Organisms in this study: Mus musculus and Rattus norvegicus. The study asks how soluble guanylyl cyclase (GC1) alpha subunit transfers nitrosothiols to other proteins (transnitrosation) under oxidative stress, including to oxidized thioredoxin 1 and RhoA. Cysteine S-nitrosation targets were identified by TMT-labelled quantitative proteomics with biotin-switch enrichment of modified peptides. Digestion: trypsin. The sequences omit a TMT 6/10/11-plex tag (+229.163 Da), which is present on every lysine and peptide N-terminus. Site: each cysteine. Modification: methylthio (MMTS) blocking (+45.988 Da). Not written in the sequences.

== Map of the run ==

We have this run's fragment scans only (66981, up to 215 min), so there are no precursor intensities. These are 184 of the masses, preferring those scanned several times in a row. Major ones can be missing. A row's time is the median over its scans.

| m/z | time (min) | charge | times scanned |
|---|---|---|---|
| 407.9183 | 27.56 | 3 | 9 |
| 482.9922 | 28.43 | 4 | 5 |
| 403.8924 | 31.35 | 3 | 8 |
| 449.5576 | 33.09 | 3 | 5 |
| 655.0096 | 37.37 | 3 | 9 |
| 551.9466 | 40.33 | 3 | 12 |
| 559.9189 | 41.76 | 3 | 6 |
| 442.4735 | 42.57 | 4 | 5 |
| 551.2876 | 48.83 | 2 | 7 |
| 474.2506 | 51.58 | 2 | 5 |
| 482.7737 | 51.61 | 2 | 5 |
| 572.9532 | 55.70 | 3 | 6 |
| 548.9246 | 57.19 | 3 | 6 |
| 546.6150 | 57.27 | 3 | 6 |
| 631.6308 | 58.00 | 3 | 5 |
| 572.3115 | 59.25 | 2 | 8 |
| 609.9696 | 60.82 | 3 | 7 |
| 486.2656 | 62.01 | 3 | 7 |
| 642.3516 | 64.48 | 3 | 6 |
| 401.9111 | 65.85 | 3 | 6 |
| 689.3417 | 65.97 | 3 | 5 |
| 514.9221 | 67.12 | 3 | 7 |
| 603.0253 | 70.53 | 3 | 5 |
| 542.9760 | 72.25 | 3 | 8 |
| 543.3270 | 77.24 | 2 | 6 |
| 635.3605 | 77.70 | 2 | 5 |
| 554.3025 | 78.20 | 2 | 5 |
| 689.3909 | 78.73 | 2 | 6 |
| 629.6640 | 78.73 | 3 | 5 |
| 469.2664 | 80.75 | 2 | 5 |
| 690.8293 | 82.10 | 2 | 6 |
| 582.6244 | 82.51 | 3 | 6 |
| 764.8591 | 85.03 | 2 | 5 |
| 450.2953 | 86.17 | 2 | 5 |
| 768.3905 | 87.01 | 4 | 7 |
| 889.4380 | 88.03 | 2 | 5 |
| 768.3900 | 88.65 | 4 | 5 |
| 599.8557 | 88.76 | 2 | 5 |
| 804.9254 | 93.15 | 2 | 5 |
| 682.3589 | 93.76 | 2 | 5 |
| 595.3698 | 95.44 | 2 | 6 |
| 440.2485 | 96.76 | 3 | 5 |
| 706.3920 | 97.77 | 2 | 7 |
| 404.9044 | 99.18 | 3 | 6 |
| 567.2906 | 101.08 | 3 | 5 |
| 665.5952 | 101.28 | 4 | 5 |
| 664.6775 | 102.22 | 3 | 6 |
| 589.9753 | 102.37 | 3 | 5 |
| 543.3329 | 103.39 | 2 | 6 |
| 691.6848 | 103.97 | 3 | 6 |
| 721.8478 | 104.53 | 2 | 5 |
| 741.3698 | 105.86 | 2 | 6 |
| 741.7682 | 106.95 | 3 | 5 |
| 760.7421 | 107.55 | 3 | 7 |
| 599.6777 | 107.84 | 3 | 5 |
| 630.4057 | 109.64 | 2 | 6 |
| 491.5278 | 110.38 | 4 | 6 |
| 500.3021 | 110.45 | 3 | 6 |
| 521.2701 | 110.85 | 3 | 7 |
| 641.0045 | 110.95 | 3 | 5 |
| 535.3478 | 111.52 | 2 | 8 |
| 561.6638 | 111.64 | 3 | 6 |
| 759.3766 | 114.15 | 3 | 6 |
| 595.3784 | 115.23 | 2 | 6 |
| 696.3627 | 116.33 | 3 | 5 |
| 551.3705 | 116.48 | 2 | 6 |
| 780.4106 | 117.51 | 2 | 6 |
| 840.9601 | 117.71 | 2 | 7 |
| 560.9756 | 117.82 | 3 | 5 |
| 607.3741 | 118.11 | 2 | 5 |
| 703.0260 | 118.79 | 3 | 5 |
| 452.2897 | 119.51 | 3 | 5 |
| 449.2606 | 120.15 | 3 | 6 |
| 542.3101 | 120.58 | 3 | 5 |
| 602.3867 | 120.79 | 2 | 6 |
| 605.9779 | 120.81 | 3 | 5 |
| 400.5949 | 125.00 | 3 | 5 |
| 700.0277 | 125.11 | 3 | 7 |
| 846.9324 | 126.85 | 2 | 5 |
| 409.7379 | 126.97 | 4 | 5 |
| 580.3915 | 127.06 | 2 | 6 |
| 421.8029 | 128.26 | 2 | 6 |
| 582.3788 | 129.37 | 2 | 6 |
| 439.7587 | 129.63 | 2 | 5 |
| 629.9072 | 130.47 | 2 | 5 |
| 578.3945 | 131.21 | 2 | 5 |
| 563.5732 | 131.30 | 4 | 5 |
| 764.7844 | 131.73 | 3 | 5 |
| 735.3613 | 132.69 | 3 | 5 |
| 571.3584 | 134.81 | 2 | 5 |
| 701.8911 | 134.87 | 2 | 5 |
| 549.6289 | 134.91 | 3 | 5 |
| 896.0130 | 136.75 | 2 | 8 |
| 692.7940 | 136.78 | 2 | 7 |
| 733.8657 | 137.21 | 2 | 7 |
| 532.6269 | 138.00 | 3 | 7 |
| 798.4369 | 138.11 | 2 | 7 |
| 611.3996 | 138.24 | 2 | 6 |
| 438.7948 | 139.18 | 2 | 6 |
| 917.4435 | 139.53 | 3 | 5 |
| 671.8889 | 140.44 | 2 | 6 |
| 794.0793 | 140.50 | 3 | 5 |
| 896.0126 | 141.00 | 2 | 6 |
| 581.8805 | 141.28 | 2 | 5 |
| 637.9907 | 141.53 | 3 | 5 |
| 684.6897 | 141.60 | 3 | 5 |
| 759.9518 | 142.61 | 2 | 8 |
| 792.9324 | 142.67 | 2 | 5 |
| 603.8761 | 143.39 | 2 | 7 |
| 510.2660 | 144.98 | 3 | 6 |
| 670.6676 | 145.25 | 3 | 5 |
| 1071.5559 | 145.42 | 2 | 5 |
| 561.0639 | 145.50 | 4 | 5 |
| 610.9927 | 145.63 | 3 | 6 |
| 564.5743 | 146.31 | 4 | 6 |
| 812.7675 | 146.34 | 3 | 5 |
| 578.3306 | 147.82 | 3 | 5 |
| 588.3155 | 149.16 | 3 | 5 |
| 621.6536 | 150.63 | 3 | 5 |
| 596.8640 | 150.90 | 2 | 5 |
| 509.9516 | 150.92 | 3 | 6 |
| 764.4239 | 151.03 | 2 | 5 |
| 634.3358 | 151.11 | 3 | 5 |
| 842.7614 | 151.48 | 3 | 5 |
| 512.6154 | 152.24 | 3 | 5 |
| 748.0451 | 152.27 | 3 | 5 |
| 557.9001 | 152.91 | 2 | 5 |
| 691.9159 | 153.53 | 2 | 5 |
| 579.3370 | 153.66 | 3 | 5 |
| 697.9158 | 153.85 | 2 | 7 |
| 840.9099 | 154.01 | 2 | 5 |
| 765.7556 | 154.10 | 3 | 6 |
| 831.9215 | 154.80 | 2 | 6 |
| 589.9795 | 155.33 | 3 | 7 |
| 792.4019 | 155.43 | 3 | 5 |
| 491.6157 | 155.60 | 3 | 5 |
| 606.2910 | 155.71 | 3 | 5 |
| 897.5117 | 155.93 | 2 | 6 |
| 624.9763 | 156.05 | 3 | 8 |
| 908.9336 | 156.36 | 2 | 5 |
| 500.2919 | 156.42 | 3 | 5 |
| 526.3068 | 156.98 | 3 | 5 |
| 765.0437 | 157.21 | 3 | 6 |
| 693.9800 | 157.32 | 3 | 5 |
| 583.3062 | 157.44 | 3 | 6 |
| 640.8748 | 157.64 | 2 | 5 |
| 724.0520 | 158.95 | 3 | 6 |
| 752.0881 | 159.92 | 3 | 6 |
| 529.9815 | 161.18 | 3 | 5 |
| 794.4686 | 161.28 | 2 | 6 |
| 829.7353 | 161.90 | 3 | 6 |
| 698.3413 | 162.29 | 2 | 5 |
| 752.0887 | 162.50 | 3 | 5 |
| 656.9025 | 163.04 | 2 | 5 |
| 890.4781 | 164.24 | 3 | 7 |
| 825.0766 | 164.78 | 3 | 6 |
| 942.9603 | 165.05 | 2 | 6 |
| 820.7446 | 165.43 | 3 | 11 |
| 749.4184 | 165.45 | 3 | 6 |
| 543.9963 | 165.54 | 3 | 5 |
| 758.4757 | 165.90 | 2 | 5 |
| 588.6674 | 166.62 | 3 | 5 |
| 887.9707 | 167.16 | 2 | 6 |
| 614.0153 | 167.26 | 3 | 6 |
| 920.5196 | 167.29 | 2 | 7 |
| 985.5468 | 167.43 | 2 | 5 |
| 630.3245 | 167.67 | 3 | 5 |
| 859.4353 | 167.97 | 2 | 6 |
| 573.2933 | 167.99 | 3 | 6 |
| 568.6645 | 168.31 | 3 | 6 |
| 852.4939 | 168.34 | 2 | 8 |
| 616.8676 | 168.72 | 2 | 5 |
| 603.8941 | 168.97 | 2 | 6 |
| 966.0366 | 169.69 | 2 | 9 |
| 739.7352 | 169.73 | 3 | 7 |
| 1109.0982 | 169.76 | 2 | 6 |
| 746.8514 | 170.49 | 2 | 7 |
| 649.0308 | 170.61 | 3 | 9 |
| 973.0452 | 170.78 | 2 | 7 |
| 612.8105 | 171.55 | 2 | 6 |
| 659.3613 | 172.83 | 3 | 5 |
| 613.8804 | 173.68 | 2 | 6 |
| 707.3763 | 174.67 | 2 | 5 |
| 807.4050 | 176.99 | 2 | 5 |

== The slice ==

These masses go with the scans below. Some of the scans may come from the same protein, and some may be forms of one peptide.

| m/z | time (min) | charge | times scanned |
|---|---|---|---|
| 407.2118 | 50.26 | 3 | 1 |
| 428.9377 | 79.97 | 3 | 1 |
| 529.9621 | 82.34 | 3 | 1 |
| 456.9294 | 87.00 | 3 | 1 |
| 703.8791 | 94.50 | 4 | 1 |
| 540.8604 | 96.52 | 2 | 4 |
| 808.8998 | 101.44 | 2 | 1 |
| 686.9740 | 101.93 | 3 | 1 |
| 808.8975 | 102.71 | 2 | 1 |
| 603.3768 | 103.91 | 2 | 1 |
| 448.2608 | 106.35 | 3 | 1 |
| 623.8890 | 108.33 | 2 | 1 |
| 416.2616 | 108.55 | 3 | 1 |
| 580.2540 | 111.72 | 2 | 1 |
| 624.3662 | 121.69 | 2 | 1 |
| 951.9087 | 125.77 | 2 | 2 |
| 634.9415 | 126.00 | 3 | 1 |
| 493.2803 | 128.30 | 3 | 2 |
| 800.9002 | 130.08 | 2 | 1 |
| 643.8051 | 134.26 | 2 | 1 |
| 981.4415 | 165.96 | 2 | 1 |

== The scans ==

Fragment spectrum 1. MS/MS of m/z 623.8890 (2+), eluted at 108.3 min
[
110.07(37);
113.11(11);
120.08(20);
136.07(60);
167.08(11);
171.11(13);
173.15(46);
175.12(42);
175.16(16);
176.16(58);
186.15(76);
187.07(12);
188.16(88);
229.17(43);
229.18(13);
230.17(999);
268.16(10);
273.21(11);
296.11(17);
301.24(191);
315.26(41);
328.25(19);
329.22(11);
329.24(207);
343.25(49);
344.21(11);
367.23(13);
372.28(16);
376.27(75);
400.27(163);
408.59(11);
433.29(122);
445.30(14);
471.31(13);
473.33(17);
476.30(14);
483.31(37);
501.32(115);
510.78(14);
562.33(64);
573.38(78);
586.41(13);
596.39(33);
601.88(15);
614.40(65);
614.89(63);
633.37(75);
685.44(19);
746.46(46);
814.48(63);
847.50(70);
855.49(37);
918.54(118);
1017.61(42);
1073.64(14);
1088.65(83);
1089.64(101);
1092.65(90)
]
Assignments: 187.07: int EG | 230.17: intact tag | 301.24: a1+ | 329.24: b1+ | 372.28: a2+ | 376.27: y1+ | 400.27: b2+ | 433.29: y2+ | 473.33: a3+ | 483.31: b3-H2O+ | 501.32: b3+ | 562.33: y3+ | 586.41: a4+ | 596.39: b4-H2O+ | 614.40: b4+ | 614.89: prec-H2O++ | 633.37: y4+ | 685.44: b5+ | 746.46: y5+ | 814.48: b6+ | 847.50: y6+ | 918.54: y7+
Best match: VATLAEGK, probability 0.99

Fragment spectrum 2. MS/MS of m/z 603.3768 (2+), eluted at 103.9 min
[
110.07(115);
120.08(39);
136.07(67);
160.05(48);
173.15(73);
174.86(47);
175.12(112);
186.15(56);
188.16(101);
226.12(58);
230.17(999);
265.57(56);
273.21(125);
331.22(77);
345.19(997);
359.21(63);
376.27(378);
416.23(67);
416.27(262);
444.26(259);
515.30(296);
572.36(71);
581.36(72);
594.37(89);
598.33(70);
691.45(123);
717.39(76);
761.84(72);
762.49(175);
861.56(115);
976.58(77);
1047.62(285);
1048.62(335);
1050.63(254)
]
Assignments: 230.17: intact tag | 345.19: b1+ | 376.27: y1+ | 416.27: a2+ | 444.26: b2+ | 515.30: b3+ | 594.37: prec-H2O++ | 691.45: y4+ | 717.39: b5+ | 762.49: y5+ | 861.56: y6+
Best match: DVATTLK, probability 0.98

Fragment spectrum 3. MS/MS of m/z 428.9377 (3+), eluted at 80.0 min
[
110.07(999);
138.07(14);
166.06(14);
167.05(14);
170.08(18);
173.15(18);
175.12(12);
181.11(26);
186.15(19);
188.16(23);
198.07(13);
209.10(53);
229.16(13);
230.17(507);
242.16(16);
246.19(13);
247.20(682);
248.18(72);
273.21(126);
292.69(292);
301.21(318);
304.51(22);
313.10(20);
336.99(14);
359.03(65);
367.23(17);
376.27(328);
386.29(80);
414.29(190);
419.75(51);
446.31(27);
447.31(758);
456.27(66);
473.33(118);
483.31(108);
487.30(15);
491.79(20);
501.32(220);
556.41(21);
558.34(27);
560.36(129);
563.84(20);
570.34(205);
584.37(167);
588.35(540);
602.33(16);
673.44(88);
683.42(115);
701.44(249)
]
Assignments: 110.07: imm. H | 181.11: int HA-CO | 209.10: int HA | 230.17: intact tag | 273.21: a1+ | 292.69: y3++ | 301.21: b1+ | 376.27: y1+ | 386.29: a2+ | 414.29: b2+ | 419.75: b6++ | 447.31: y2+ | 473.33: a3+ | 483.31: b3-H2O+ | 501.32: b3+ | 560.36: a4+ | 570.34: b4-H2O+ | 584.37: y3+ | 588.35: b4+ | 673.44: a5+ | 683.42: b5-H2O+ | 701.44: b5+
Best match: ALSSIHAK, probability 0.99

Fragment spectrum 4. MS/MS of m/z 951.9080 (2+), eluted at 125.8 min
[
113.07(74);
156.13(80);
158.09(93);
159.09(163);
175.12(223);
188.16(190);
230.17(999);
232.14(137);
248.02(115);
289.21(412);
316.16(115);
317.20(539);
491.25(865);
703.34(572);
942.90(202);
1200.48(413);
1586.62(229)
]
Assignments: 158.09: y1-NH3+ | 159.09: imm. W | 175.12: y1+ | 230.17: intact tag | 232.14: y2+ | 289.21: a1+ | 316.16: y3-NH3+ | 317.20: b1+ | 491.25: y5+ | 703.34: b5+ | 942.90: prec-H2O++ | 1200.48: y11+ | 1586.62: y15+
Best match: SPSSDSWTCADASTGR, probability 0.90

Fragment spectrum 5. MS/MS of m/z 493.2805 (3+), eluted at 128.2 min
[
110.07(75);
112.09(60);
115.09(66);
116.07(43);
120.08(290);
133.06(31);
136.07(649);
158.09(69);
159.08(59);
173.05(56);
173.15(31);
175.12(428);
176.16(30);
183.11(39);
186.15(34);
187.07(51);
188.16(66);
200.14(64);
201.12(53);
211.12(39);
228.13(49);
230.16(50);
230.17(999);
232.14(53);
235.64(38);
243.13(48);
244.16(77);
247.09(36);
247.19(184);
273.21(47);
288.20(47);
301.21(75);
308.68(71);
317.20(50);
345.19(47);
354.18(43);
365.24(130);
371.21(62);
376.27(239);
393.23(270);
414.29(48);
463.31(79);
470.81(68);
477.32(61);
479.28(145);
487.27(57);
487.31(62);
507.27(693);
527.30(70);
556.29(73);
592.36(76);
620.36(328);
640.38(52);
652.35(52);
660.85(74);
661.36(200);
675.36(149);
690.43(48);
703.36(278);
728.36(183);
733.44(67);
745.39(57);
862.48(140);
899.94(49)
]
Assignments: 112.09: imm. R-NH3 | 136.07: imm. Y | 158.09: y1-NH3+ | 175.12: y1+ | 200.14: int NI-CO | 228.13: int NI | 230.17: intact tag | 235.64: y4-NH3++ | 243.13: int LE | 244.16: y4++ | 308.68: y5++ | 365.24: a1+ | 371.21: y3-NH3+ | 393.23: b1+ | 479.28: a2+ | 487.27: prec-H2O+++ | 487.31: y4+ | 507.27: b2+ | 592.36: a3+ | 620.36: b3+ | 652.35: b9++ | 728.36: y6-NH3+ | 733.44: b4+ | 745.39: y6+ | 862.48: b5+
Best match: YNILEEVGRR, probability 0.99

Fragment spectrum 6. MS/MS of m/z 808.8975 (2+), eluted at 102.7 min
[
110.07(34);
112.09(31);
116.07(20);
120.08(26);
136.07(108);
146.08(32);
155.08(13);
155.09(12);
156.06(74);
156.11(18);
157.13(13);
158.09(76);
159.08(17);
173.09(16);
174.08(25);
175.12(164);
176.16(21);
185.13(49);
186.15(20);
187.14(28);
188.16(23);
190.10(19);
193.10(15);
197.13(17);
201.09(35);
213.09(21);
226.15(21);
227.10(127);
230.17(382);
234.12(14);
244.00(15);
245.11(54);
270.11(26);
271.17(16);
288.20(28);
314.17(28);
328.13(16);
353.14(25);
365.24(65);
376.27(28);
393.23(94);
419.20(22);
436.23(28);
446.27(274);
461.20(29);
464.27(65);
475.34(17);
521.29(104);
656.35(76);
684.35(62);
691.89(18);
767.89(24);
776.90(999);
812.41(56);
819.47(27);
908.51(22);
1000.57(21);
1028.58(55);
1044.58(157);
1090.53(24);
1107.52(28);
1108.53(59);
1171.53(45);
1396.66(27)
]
Assignments: 112.09: imm. R-NH3 | 136.07: imm. Y | 158.09: y1-NH3+ | 175.12: y1+ | 230.17: intact tag | 270.11: int PDG | 271.17: y2-NH3+ | 288.20: y2+ | 365.24: a1+ | 393.23: b1+ | 446.27: y4+ | 464.27: b2+ | 521.29: b3+ | 656.35: a4+ | 684.35: b4+ | 776.90: prec-CH4SO++ | 812.41: b5+ | 1107.52: b8-CH4SO+
Best match: YAGYQM(+15.99)PDGTIR, probability 0.99

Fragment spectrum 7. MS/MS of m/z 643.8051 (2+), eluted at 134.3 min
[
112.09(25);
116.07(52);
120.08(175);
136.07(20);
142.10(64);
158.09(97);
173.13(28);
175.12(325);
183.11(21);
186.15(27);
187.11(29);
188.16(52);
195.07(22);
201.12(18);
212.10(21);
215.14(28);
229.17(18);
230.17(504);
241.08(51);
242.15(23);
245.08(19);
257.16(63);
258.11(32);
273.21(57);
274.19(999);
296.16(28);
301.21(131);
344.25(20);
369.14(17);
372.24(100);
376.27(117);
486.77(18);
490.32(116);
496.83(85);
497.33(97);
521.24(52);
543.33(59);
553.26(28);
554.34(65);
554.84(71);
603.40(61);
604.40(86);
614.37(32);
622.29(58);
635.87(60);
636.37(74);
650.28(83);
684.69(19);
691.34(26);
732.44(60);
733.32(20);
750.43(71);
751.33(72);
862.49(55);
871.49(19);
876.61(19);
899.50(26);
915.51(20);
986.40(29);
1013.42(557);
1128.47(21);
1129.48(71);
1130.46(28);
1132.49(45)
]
Assignments: 112.09: imm. R-NH3 | 120.08: imm. F | 158.09: y1-NH3+ | 175.12: y1+ | 230.17: intact tag | 257.16: y2-NH3+ | 273.21: a1+ | 274.19: y2+ | 301.21: b1+ | 344.25: a2+ | 372.24: b2+ | 521.24: b3+ | 622.29: a4+ | 650.28: b4+ | 733.32: b5-H2O+ | 751.33: b5+ | 986.40: y8+ | 1013.42: b7+
Best match: AACETFDVR, probability 0.99

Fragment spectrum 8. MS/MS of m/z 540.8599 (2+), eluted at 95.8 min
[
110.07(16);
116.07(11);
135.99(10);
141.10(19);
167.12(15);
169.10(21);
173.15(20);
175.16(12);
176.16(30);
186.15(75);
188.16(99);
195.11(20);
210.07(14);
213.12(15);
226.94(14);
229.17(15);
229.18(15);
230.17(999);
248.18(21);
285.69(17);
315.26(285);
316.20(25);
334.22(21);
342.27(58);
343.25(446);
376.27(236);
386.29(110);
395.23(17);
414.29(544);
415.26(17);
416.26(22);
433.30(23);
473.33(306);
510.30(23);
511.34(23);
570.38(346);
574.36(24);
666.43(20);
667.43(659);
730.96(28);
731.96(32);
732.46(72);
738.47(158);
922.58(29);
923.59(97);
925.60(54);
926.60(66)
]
Assignments: none
Best match: none found

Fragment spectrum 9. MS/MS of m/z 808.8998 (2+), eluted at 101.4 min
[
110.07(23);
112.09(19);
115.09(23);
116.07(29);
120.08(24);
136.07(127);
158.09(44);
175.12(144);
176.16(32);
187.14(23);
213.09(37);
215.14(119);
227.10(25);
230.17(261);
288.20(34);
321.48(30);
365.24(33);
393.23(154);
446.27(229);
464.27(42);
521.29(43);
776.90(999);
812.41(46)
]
Same precursor as scan 6. The peaks in common include scan 6's b1+, b2+, b3+, b5+, y1+, y2+ and y4+.
Assignments: 112.09: imm. R-NH3 | 136.07: imm. Y | 158.09: y1-NH3+ | 175.12: y1+ | 230.17: intact tag | 288.20: y2+ | 365.24: a1+ | 393.23: b1+ | 446.27: y4+ | 464.27: b2+ | 521.29: b3+ | 776.90: prec-CH4SO++ | 812.41: b5+
Best match: YAGYQM(+15.99)PDGTIR, probability 0.99

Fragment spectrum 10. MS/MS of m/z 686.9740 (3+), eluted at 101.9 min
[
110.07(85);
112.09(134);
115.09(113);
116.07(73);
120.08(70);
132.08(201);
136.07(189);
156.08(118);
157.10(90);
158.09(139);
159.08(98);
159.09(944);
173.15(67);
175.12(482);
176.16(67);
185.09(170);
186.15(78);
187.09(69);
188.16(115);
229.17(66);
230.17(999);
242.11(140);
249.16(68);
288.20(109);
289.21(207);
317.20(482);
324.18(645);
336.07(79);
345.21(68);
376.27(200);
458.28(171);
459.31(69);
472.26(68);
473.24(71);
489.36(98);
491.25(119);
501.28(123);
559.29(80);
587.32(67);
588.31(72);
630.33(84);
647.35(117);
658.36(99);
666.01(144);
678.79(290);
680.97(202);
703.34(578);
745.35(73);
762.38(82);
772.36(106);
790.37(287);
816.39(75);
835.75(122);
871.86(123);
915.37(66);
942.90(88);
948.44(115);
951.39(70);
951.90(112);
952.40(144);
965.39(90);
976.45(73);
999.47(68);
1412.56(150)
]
Compared with scan 4, the neutral mass is about 156.10 Da heavier. The peaks in common include that scan's b1+, b5+ and y1+. Shifted by that mass: that scan's y5+ to 647.35 (y6+ here).
Assignments: 112.09: imm. R-NH3 | 157.10: int PS-CO | 158.09: y1-NH3+ | 159.08: int AS | 159.09: imm. W | 175.12: y1+ | 185.09: int PS | 230.17: intact tag | 289.21: a1+ | 317.20: b1+ | 324.18: y6++ | 336.07: int CAD | 472.26: y4-NH3+ | 501.28: b3+ | 559.29: y5-NH3+ | 588.31: b4+ | 630.33: y6-NH3+ | 647.35: y6+ | 678.79: y12++ | 680.97: prec-H2O+++ | 703.34: b5+ | 745.35: y7-NH3+ | 762.38: y7+ | 772.36: b6-H2O+ | 790.37: b6+ | 816.39: y8-NH3+ | 871.86: y16++ | 942.90: b16++ | 965.39: y9-NH3+ | 976.45: b7+ | 1412.56: b11+
Best match: SPSSDSWTCADASTGRR, probability 0.99

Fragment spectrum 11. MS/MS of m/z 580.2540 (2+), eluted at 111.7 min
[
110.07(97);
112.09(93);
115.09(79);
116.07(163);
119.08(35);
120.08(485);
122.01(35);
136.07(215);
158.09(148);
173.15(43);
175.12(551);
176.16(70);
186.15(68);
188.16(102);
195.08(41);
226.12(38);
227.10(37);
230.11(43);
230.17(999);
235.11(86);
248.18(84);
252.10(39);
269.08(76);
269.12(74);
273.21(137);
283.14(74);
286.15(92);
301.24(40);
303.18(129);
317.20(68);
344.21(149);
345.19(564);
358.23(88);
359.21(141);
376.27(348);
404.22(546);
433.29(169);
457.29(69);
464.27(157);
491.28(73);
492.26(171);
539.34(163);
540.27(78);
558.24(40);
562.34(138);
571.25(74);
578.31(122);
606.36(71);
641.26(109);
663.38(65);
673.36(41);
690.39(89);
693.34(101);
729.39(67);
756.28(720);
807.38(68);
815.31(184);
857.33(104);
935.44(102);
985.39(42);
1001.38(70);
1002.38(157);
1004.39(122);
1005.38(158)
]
Assignments: 112.09: imm. R-NH3 | 120.08: imm. F | 158.09: y1-NH3+ | 175.12: y1+ | 230.11: int TQ | 230.17: intact tag | 286.15: y2-NH3+ | 303.18: y2+ | 317.20: a1+ | 345.19: b1+ | 404.22: y3+ | 464.27: a2+ | 492.26: b2+ | 571.25: prec-H2O++ | 641.26: b3+ | 756.28: b4+ | 815.31: y6+ | 857.33: b5+ | 985.39: b6+
Best match: DFCDTQR, probability 0.99

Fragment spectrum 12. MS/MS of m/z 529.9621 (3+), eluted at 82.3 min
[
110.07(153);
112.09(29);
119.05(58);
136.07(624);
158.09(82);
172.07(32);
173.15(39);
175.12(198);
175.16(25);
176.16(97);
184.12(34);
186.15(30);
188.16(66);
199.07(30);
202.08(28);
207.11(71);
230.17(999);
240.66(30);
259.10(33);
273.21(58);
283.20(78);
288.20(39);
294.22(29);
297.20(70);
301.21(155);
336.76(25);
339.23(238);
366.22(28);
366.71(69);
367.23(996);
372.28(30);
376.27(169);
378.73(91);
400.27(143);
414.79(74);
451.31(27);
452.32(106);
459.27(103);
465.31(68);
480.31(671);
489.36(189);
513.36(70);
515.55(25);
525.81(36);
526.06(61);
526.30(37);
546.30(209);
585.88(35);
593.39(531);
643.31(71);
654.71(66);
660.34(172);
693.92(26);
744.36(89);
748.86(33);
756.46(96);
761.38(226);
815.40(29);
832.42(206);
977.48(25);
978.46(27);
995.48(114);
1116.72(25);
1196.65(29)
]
Assignments: 110.07: imm. H | 112.09: imm. R-NH3 | 136.07: imm. Y | 158.09: y1-NH3+ | 172.07: int GN | 175.12: y1+ | 184.12: b1++ | 202.08: int NS | 230.17: intact tag | 240.66: b2++ | 259.10: int NSG | 288.20: y2+ | 297.20: b3++ | 339.23: a1+ | 367.23: b1+ | 378.73: b4++ | 452.32: a2+ | 459.27: y4+ | 480.31: b2+ | 546.30: y5+ | 593.39: b3+ | 643.31: y6-NH3+ | 660.34: y6+ | 744.36: y7-NH3+ | 756.46: b4+ | 761.38: y7+ | 815.40: y8-NH3+ | 832.42: y8+ | 977.48: y9-H2O+ | 978.46: y9-NH3+ | 995.48: y9+
Best match: HILYATNSGNIR, probability 0.99

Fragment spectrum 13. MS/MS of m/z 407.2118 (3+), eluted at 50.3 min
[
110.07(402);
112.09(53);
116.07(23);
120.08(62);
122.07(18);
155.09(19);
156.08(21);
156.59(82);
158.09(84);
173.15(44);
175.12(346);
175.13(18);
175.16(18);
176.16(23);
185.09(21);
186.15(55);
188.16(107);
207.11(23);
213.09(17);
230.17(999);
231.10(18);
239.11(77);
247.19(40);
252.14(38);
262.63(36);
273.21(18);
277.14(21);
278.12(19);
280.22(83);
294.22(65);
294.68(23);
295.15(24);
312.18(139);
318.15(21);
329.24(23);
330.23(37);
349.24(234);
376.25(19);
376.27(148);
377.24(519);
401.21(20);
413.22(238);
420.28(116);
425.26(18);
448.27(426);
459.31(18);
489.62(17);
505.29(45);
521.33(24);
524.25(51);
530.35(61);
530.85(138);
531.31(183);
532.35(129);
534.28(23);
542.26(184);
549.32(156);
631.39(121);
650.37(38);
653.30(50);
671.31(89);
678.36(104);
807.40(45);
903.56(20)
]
Assignments: 110.07: imm. H | 112.09: imm. R-NH3 | 120.08: imm. F | 156.59: y2++ | 158.09: y1-NH3+ | 175.12: y1+ | 207.11: y3++ | 213.09: int TE-H2O | 230.17: intact tag | 231.10: int TE | 239.11: int TH | 262.63: y4-H2O++ | 295.15: y2-NH3+ | 312.18: y2+ | 349.24: a1+ | 377.24: b1+ | 401.21: prec-H2O+++ | 413.22: y3+ | 420.28: a2+ | 448.27: b2+ | 521.33: a3+ | 524.25: y4-H2O+ | 531.31: b3-H2O+ | 542.26: y4+ | 549.32: b3+ | 650.37: a4+ | 653.30: y5-H2O+ | 671.31: y5+ | 678.36: b4+ | 807.40: b5+
Best match: FATEETHR, probability 0.99

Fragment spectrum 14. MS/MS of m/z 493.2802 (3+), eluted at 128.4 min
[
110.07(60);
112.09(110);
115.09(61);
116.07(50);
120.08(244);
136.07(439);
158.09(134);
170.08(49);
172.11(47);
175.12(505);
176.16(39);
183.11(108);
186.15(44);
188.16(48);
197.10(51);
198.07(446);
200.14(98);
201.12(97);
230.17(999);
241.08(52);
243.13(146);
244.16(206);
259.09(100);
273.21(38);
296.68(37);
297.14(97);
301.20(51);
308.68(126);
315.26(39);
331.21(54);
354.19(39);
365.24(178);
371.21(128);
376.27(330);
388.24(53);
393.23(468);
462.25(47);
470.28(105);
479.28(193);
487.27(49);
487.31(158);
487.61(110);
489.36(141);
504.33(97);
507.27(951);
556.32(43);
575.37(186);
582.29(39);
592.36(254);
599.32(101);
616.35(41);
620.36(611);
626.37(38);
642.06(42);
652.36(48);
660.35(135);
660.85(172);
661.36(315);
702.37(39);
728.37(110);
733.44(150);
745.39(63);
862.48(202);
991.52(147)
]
Same precursor as scan 5 and at about the same time. Recurring here: scan 5's b4+, b5+, b9++, y1+, y4+, y4++, y5++ and y6+.
Assignments: 112.09: imm. R-NH3 | 136.07: imm. Y | 158.09: y1-NH3+ | 175.12: y1+ | 230.17: intact tag | 241.08: int EE-H2O | 243.13: int LE | 244.16: y4++ | 259.09: int EE | 308.68: y5++ | 365.24: a1+ | 371.21: y3-NH3+ | 388.24: y3+ | 393.23: b1+ | 470.28: y4-NH3+ | 479.28: a2+ | 487.27: prec-H2O+++ | 487.31: y4+ | 487.61: prec-NH3+++ | 507.27: b2+ | 592.36: a3+ | 599.32: y5-NH3+ | 616.35: y5+ | 620.36: b3+ | 652.36: b9++ | 728.37: y6-NH3+ | 733.44: b4+ | 745.39: y6+ | 862.48: b5+ | 991.52: b6+
Best match: YNILEEVGRR, probability 0.99

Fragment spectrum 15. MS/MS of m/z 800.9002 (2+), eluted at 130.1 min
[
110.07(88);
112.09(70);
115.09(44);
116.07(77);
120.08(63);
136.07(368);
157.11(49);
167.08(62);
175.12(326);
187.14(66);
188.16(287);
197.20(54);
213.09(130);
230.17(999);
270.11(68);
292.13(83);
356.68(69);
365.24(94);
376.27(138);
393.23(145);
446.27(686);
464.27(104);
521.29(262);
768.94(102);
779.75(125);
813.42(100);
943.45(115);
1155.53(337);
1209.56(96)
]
Relative to scan 6, the neutral mass is about 15.99 Da lighter. Shared peaks include that scan's b1+, b2+, b3+, y1+ and y4+.
Assignments: 112.09: imm. R-NH3 | 136.07: imm. Y | 157.11: y1-H2O+ | 175.12: y1+ | 213.09: int PD | 230.17: intact tag | 270.11: int PDG | 292.13: int YQ | 365.24: a1+ | 393.23: b1+ | 446.27: y4+ | 464.27: b2+ | 521.29: b3+ | 943.45: b6+ | 1155.53: b8+
Best match: YAGYQMPDGTIR, probability 0.99

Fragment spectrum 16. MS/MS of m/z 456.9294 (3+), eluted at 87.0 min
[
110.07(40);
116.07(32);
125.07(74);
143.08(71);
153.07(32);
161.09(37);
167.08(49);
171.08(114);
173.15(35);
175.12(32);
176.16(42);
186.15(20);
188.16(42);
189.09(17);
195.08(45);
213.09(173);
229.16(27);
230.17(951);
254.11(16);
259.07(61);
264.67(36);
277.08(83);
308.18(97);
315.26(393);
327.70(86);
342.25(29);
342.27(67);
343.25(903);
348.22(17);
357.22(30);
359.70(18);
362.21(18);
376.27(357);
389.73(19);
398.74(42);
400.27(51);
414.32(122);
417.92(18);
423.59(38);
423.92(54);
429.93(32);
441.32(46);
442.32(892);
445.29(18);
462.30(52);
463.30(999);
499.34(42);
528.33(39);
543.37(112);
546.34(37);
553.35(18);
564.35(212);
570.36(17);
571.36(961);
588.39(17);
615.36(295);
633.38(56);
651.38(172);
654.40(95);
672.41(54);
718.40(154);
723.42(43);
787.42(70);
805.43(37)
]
Assignments: 161.09: int ST-CO | 171.08: int ST-H2O | 189.09: int ST | 230.17: intact tag | 259.07: int EM(+15.99)-H2O | 277.08: int EM(+15.99) | 315.26: a1+ | 343.25: b1+ | 376.27: y1+ | 414.32: a2+ | 442.32: b2+ | 445.29: y2-H2O+ | 463.30: y2+ | 543.37: a3+ | 546.34: y3-H2O+ | 553.35: b3-H2O+ | 564.35: y3+ | 571.36: b3+ | 633.38: y4-H2O+ | 651.38: y4+ | 654.40: b4-CH4SO+ | 718.40: b4+ | 787.42: b5-H2O+ | 805.43: b5+
Best match: IVEM(+15.99)STSK, probability 0.99

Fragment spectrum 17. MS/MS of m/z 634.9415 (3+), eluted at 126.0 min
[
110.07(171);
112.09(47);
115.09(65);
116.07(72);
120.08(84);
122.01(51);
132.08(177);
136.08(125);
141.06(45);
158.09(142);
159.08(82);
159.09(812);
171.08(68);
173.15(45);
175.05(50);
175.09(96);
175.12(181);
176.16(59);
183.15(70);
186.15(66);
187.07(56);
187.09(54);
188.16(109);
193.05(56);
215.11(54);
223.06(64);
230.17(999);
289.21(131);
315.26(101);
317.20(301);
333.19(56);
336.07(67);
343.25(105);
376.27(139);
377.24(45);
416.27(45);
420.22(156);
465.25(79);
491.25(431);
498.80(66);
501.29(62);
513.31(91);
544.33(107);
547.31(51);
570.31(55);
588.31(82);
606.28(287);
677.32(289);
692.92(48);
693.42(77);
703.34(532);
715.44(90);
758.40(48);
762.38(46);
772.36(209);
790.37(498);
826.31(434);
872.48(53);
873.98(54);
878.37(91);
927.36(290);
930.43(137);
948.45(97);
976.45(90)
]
The same neutral mass as scan 4, at another charge and at about the same time. Shared peaks include scan 4's b1+, b5+, y1+ and y5+.
Assignments: 112.09: imm. R-NH3 | 141.06: int AS-H2O | 158.09: y1-NH3+ | 159.08: int AS | 159.09: imm. W | 175.12: y1+ | 187.07: int AD | 215.11: y2-NH3+ | 230.17: intact tag | 289.21: a1+ | 317.20: b1+ | 333.19: y3+ | 336.07: int CAD | 420.22: y4+ | 491.25: y5+ | 501.29: b3+ | 570.31: b4-H2O+ | 588.31: b4+ | 606.28: y6+ | 677.32: y7+ | 703.34: b5+ | 762.38: a6+ | 772.36: b6-H2O+ | 790.37: b6+ | 826.31: y8+ | 927.36: y9+ | 976.45: b7+
Best match: SPSSDSWTCADASTGR, probability 0.99

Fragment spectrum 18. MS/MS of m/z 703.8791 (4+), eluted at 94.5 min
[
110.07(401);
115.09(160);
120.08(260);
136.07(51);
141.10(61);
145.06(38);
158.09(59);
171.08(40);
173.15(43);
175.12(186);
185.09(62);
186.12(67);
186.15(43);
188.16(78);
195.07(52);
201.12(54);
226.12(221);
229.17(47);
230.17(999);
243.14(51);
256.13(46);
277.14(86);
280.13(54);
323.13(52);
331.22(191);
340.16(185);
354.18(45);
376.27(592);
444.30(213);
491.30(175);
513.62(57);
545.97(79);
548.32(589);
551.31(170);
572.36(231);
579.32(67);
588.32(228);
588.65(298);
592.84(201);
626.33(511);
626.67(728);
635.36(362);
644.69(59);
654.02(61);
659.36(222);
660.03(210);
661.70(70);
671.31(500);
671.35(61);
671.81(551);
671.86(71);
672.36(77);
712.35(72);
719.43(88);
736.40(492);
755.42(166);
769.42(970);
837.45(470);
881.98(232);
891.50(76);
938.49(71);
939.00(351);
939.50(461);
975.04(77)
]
Assignments: 110.07: imm. H | 120.08: imm. F | 145.06: int SG | 201.12: int VT | 226.12: int QP | 230.17: intact tag | 331.22: b1+ | 340.16: int PQN | 354.18: int QPQ | 376.27: y1+ | 444.30: b2+ | 491.30: y2+ | 548.32: y3+ | 572.36: b3+ | 588.32: b14+++ | 588.65: b14+++ 13C | 592.84: b8++ | 626.33: b15+++ | 626.67: b15+++ 13C | 635.36: y4+ | 659.36: b16+++ | 719.43: b4+ | 736.40: y5+ | 769.42: b12++ | 837.45: y6+ | 881.98: b14++ | 891.50: b6+ | 939.00: b15++ | 939.50: b15++ 13C
Best match: TLQFTAHRPAGQPQNVTTSGDK, probability 0.99

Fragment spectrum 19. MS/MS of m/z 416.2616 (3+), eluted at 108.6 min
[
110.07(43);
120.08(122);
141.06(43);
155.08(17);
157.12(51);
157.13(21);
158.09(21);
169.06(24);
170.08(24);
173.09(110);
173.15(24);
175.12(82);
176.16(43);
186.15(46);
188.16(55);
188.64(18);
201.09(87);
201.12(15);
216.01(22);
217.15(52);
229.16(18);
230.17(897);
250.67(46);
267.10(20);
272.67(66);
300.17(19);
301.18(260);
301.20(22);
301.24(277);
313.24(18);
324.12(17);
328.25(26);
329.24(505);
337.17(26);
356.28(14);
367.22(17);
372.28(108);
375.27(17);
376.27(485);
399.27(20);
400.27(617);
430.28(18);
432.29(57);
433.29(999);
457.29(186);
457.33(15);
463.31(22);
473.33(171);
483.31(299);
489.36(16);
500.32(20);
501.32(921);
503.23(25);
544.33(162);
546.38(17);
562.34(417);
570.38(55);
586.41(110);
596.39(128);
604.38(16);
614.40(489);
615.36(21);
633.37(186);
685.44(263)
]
Same neutral mass as scan 1, in a different charge state and at about the same time. Shared peaks include that scan's b2+, b3+, b4+, b5+, y1+, y2+, y3+ and y4+.
Assignments: 155.08: int AT-H2O | 173.09: int AT | 188.64: y1++ | 201.09: int AE | 217.15: y2++ | 230.17: intact tag | 272.67: y3-H2O++ | 301.24: a1+ | 329.24: b1+ | 372.28: a2+ | 376.27: y1+ | 400.27: b2+ | 433.29: y2+ | 473.33: a3+ | 483.31: b3-H2O+ | 501.32: b3+ | 544.33: y3-H2O+ | 562.34: y3+ | 586.41: a4+ | 596.39: b4-H2O+ | 614.40: b4+ | 615.36: y4-H2O+ | 633.37: y4+ | 685.44: b5+
Best match: VATLAEGK, probability 0.99

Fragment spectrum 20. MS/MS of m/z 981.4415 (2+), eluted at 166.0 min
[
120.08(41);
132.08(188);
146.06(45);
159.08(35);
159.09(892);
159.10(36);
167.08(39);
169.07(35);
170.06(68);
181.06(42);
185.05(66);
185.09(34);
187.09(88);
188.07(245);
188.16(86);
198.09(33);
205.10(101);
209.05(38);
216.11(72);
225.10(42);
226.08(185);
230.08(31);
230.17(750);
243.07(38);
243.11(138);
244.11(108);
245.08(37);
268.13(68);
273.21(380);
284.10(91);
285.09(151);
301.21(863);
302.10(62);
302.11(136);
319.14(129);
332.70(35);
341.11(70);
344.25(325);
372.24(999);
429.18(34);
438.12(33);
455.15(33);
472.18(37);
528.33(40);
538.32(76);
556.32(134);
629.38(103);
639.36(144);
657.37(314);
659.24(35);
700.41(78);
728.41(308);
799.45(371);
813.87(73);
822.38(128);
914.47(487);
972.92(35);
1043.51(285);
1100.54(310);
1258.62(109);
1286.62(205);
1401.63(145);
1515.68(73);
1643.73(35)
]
Assignments: 159.09: imm. W | 167.08: int PS-H2O | 185.09: int PS | 187.09: y1-H2O+ | 205.10: y1+ | 216.11: int GW-CO | 230.08: int DN | 230.17: intact tag | 243.11: int NQ | 244.11: int GW | 245.08: int DE | 273.21: a1+ | 301.21: b1+ | 302.10: int DEG | 302.11: y2-NH3+ | 319.14: y2+ | 344.25: a2+ | 372.24: b2+ | 429.18: y3-H2O+ | 472.18: int DNQN | 528.33: a4+ | 538.32: b4-H2O+ | 556.32: b4+ | 629.38: a5+ | 639.36: b5-H2O+ | 657.37: b5+ | 659.24: y5-NH3+ | 700.41: a6+ | 728.41: b6+ | 799.45: b7+ | 914.47: b8+ | 972.92: prec-NH3++ | 1043.51: b9+ | 1100.54: b10+ | 1258.62: a11+ | 1286.62: b11+ | 1401.63: b12+ | 1515.68: b13+ | 1643.73: b14+
Best match: AAPSTAADEGWDNQNW, probability 0.99

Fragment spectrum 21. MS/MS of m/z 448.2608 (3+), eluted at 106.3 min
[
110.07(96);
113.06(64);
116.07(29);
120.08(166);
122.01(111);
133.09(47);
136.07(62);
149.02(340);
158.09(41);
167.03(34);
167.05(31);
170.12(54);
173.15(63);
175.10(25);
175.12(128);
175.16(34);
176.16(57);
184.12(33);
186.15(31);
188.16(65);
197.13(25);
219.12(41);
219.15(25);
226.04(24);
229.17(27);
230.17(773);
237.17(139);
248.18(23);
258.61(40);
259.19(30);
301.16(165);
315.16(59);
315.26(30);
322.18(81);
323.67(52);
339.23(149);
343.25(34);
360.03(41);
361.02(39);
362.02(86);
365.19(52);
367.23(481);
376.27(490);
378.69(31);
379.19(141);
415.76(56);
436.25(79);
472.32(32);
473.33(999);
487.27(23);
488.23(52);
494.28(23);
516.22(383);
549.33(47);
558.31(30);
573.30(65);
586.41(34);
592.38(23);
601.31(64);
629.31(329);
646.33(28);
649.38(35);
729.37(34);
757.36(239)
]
Assignments: 110.07: imm. H | 184.12: b1++ | 230.17: intact tag | 237.17: y2++ | 258.61: b2++ | 315.16: b3++ | 339.23: a1+ | 367.23: b1+ | 376.27: y1+ | 379.19: b4++ | 473.33: y2+ | 488.23: a2+ | 516.22: b2+ | 586.41: y3+ | 601.31: a3+ | 629.31: b3+ | 729.37: a4+ | 757.36: b4+
Best match: HCIQIPK, probability 0.99

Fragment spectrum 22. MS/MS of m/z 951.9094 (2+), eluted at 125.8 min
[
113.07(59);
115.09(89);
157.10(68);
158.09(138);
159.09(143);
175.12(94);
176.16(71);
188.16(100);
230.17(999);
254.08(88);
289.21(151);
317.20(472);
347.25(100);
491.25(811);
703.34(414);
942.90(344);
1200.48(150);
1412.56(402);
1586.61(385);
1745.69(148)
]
The same neutral mass as scan 17, at another charge and at about the same time. The peaks in common include scan 17's b1+, b5+, y1+ and y5+.
Assignments: 158.09: y1-NH3+ | 159.09: imm. W | 175.12: y1+ | 230.17: intact tag | 289.21: a1+ | 317.20: b1+ | 491.25: y5+ | 703.34: b5+ | 942.90: prec-H2O++ | 1200.48: y11+ | 1412.56: b11+ | 1586.61: y15+
Best match: SPSSDSWTCADASTGR, probability 0.90

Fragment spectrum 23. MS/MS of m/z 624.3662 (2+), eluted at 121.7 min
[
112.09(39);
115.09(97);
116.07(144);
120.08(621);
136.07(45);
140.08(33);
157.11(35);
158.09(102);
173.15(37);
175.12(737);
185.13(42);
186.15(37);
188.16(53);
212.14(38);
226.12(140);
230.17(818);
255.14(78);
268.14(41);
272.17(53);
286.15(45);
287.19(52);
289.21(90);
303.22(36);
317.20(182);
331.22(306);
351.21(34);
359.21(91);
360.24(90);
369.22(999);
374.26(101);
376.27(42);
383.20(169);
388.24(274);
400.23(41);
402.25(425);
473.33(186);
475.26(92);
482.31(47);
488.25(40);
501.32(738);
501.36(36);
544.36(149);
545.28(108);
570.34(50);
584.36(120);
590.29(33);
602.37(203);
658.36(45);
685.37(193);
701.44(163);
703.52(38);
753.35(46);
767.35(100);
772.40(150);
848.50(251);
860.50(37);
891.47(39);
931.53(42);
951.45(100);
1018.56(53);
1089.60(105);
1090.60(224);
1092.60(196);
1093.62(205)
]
Assignments: 112.09: imm. R-NH3 | 120.08: imm. F | 157.11: y1-H2O+ | 158.09: y1-NH3+ | 175.12: y1+ | 185.13: int AI | 226.12: int PQ | 230.17: intact tag | 286.15: y2-NH3+ | 289.21: a1+ | 317.20: b1+ | 360.24: a2+ | 383.20: y3-NH3+ | 388.24: b2+ | 400.23: y3+ | 473.33: a3+ | 501.32: b3+ | 584.36: b4-H2O+ | 602.37: b4+ | 701.44: b5+ | 848.50: b6+ | 860.50: y7+ | 931.53: y8+
Best match: SAITVFPQR, probability 0.99

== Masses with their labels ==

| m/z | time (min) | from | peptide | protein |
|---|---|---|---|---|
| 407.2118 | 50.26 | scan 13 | FATEETHR | Nos2 |
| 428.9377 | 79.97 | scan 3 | ALSSIHAK | Nos2 |
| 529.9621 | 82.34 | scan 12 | HILYATNSGNIR | Nos2 |
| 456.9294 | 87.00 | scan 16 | IVEM(+15.99)STSK | Ptms (or a close relative) |
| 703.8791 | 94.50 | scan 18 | TLQFTAHRPAGQPQNVTTSGDK | Arfgap1 |
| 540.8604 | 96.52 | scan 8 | not assigned | - |
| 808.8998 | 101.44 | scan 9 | YAGYQM(+15.99)PDGTIR | Nos2 |
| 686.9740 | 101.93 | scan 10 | SPSSDSWTCADASTGRR | Arfgap1 |
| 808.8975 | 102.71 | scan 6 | YAGYQM(+15.99)PDGTIR | Nos2 |
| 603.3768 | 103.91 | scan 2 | DVATTLK | Nos2 |
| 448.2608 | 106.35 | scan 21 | HCIQIPK | Nos2 |
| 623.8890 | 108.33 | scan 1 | VATLAEGK | Arfgap1 |
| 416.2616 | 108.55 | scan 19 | VATLAEGK | Arfgap1 |
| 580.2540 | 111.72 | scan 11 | DFCDTQR | Nos2 |
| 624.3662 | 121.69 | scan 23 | SAITVFPQR | Nos2 (or a close relative) |
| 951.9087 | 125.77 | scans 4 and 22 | SPSSDSWTCADASTGR | Arfgap1 |
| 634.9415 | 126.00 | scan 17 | SPSSDSWTCADASTGR | Arfgap1 |
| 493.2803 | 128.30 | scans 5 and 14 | YNILEEVGRR | Nos2 |
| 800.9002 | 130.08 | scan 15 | YAGYQMPDGTIR | Nos2 |
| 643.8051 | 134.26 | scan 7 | AACETFDVR | Nos2 |
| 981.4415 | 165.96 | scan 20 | AAPSTAADEGWDNQNW | Arfgap1 |

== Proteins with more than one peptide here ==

- Scans 1, 4, 10, 17, 18, 19, 20 and 22: 5 peptides of ADP-ribosylation factor GTPase-activating protein 1 (Arfgap1, Q62848, Rattus norvegicus). These scans cover residues 115-122, 141-162, 342-358 and 400-415 of its 415 residues.
- Scans 2, 3, 5, 6, 7, 9, 11, 12, 13, 14, 15, 21 and 23: 10 peptides of Nitric oxide synthase, inducible (Nos2, Q06518, Rattus norvegicus). These scans cover residues 227-247, 264-275, 379-395, 676-684, 687-693, 720-727, 846-853 and 1087-1093 of its 1147 residues. 1 of the peptides could also come from a close relative.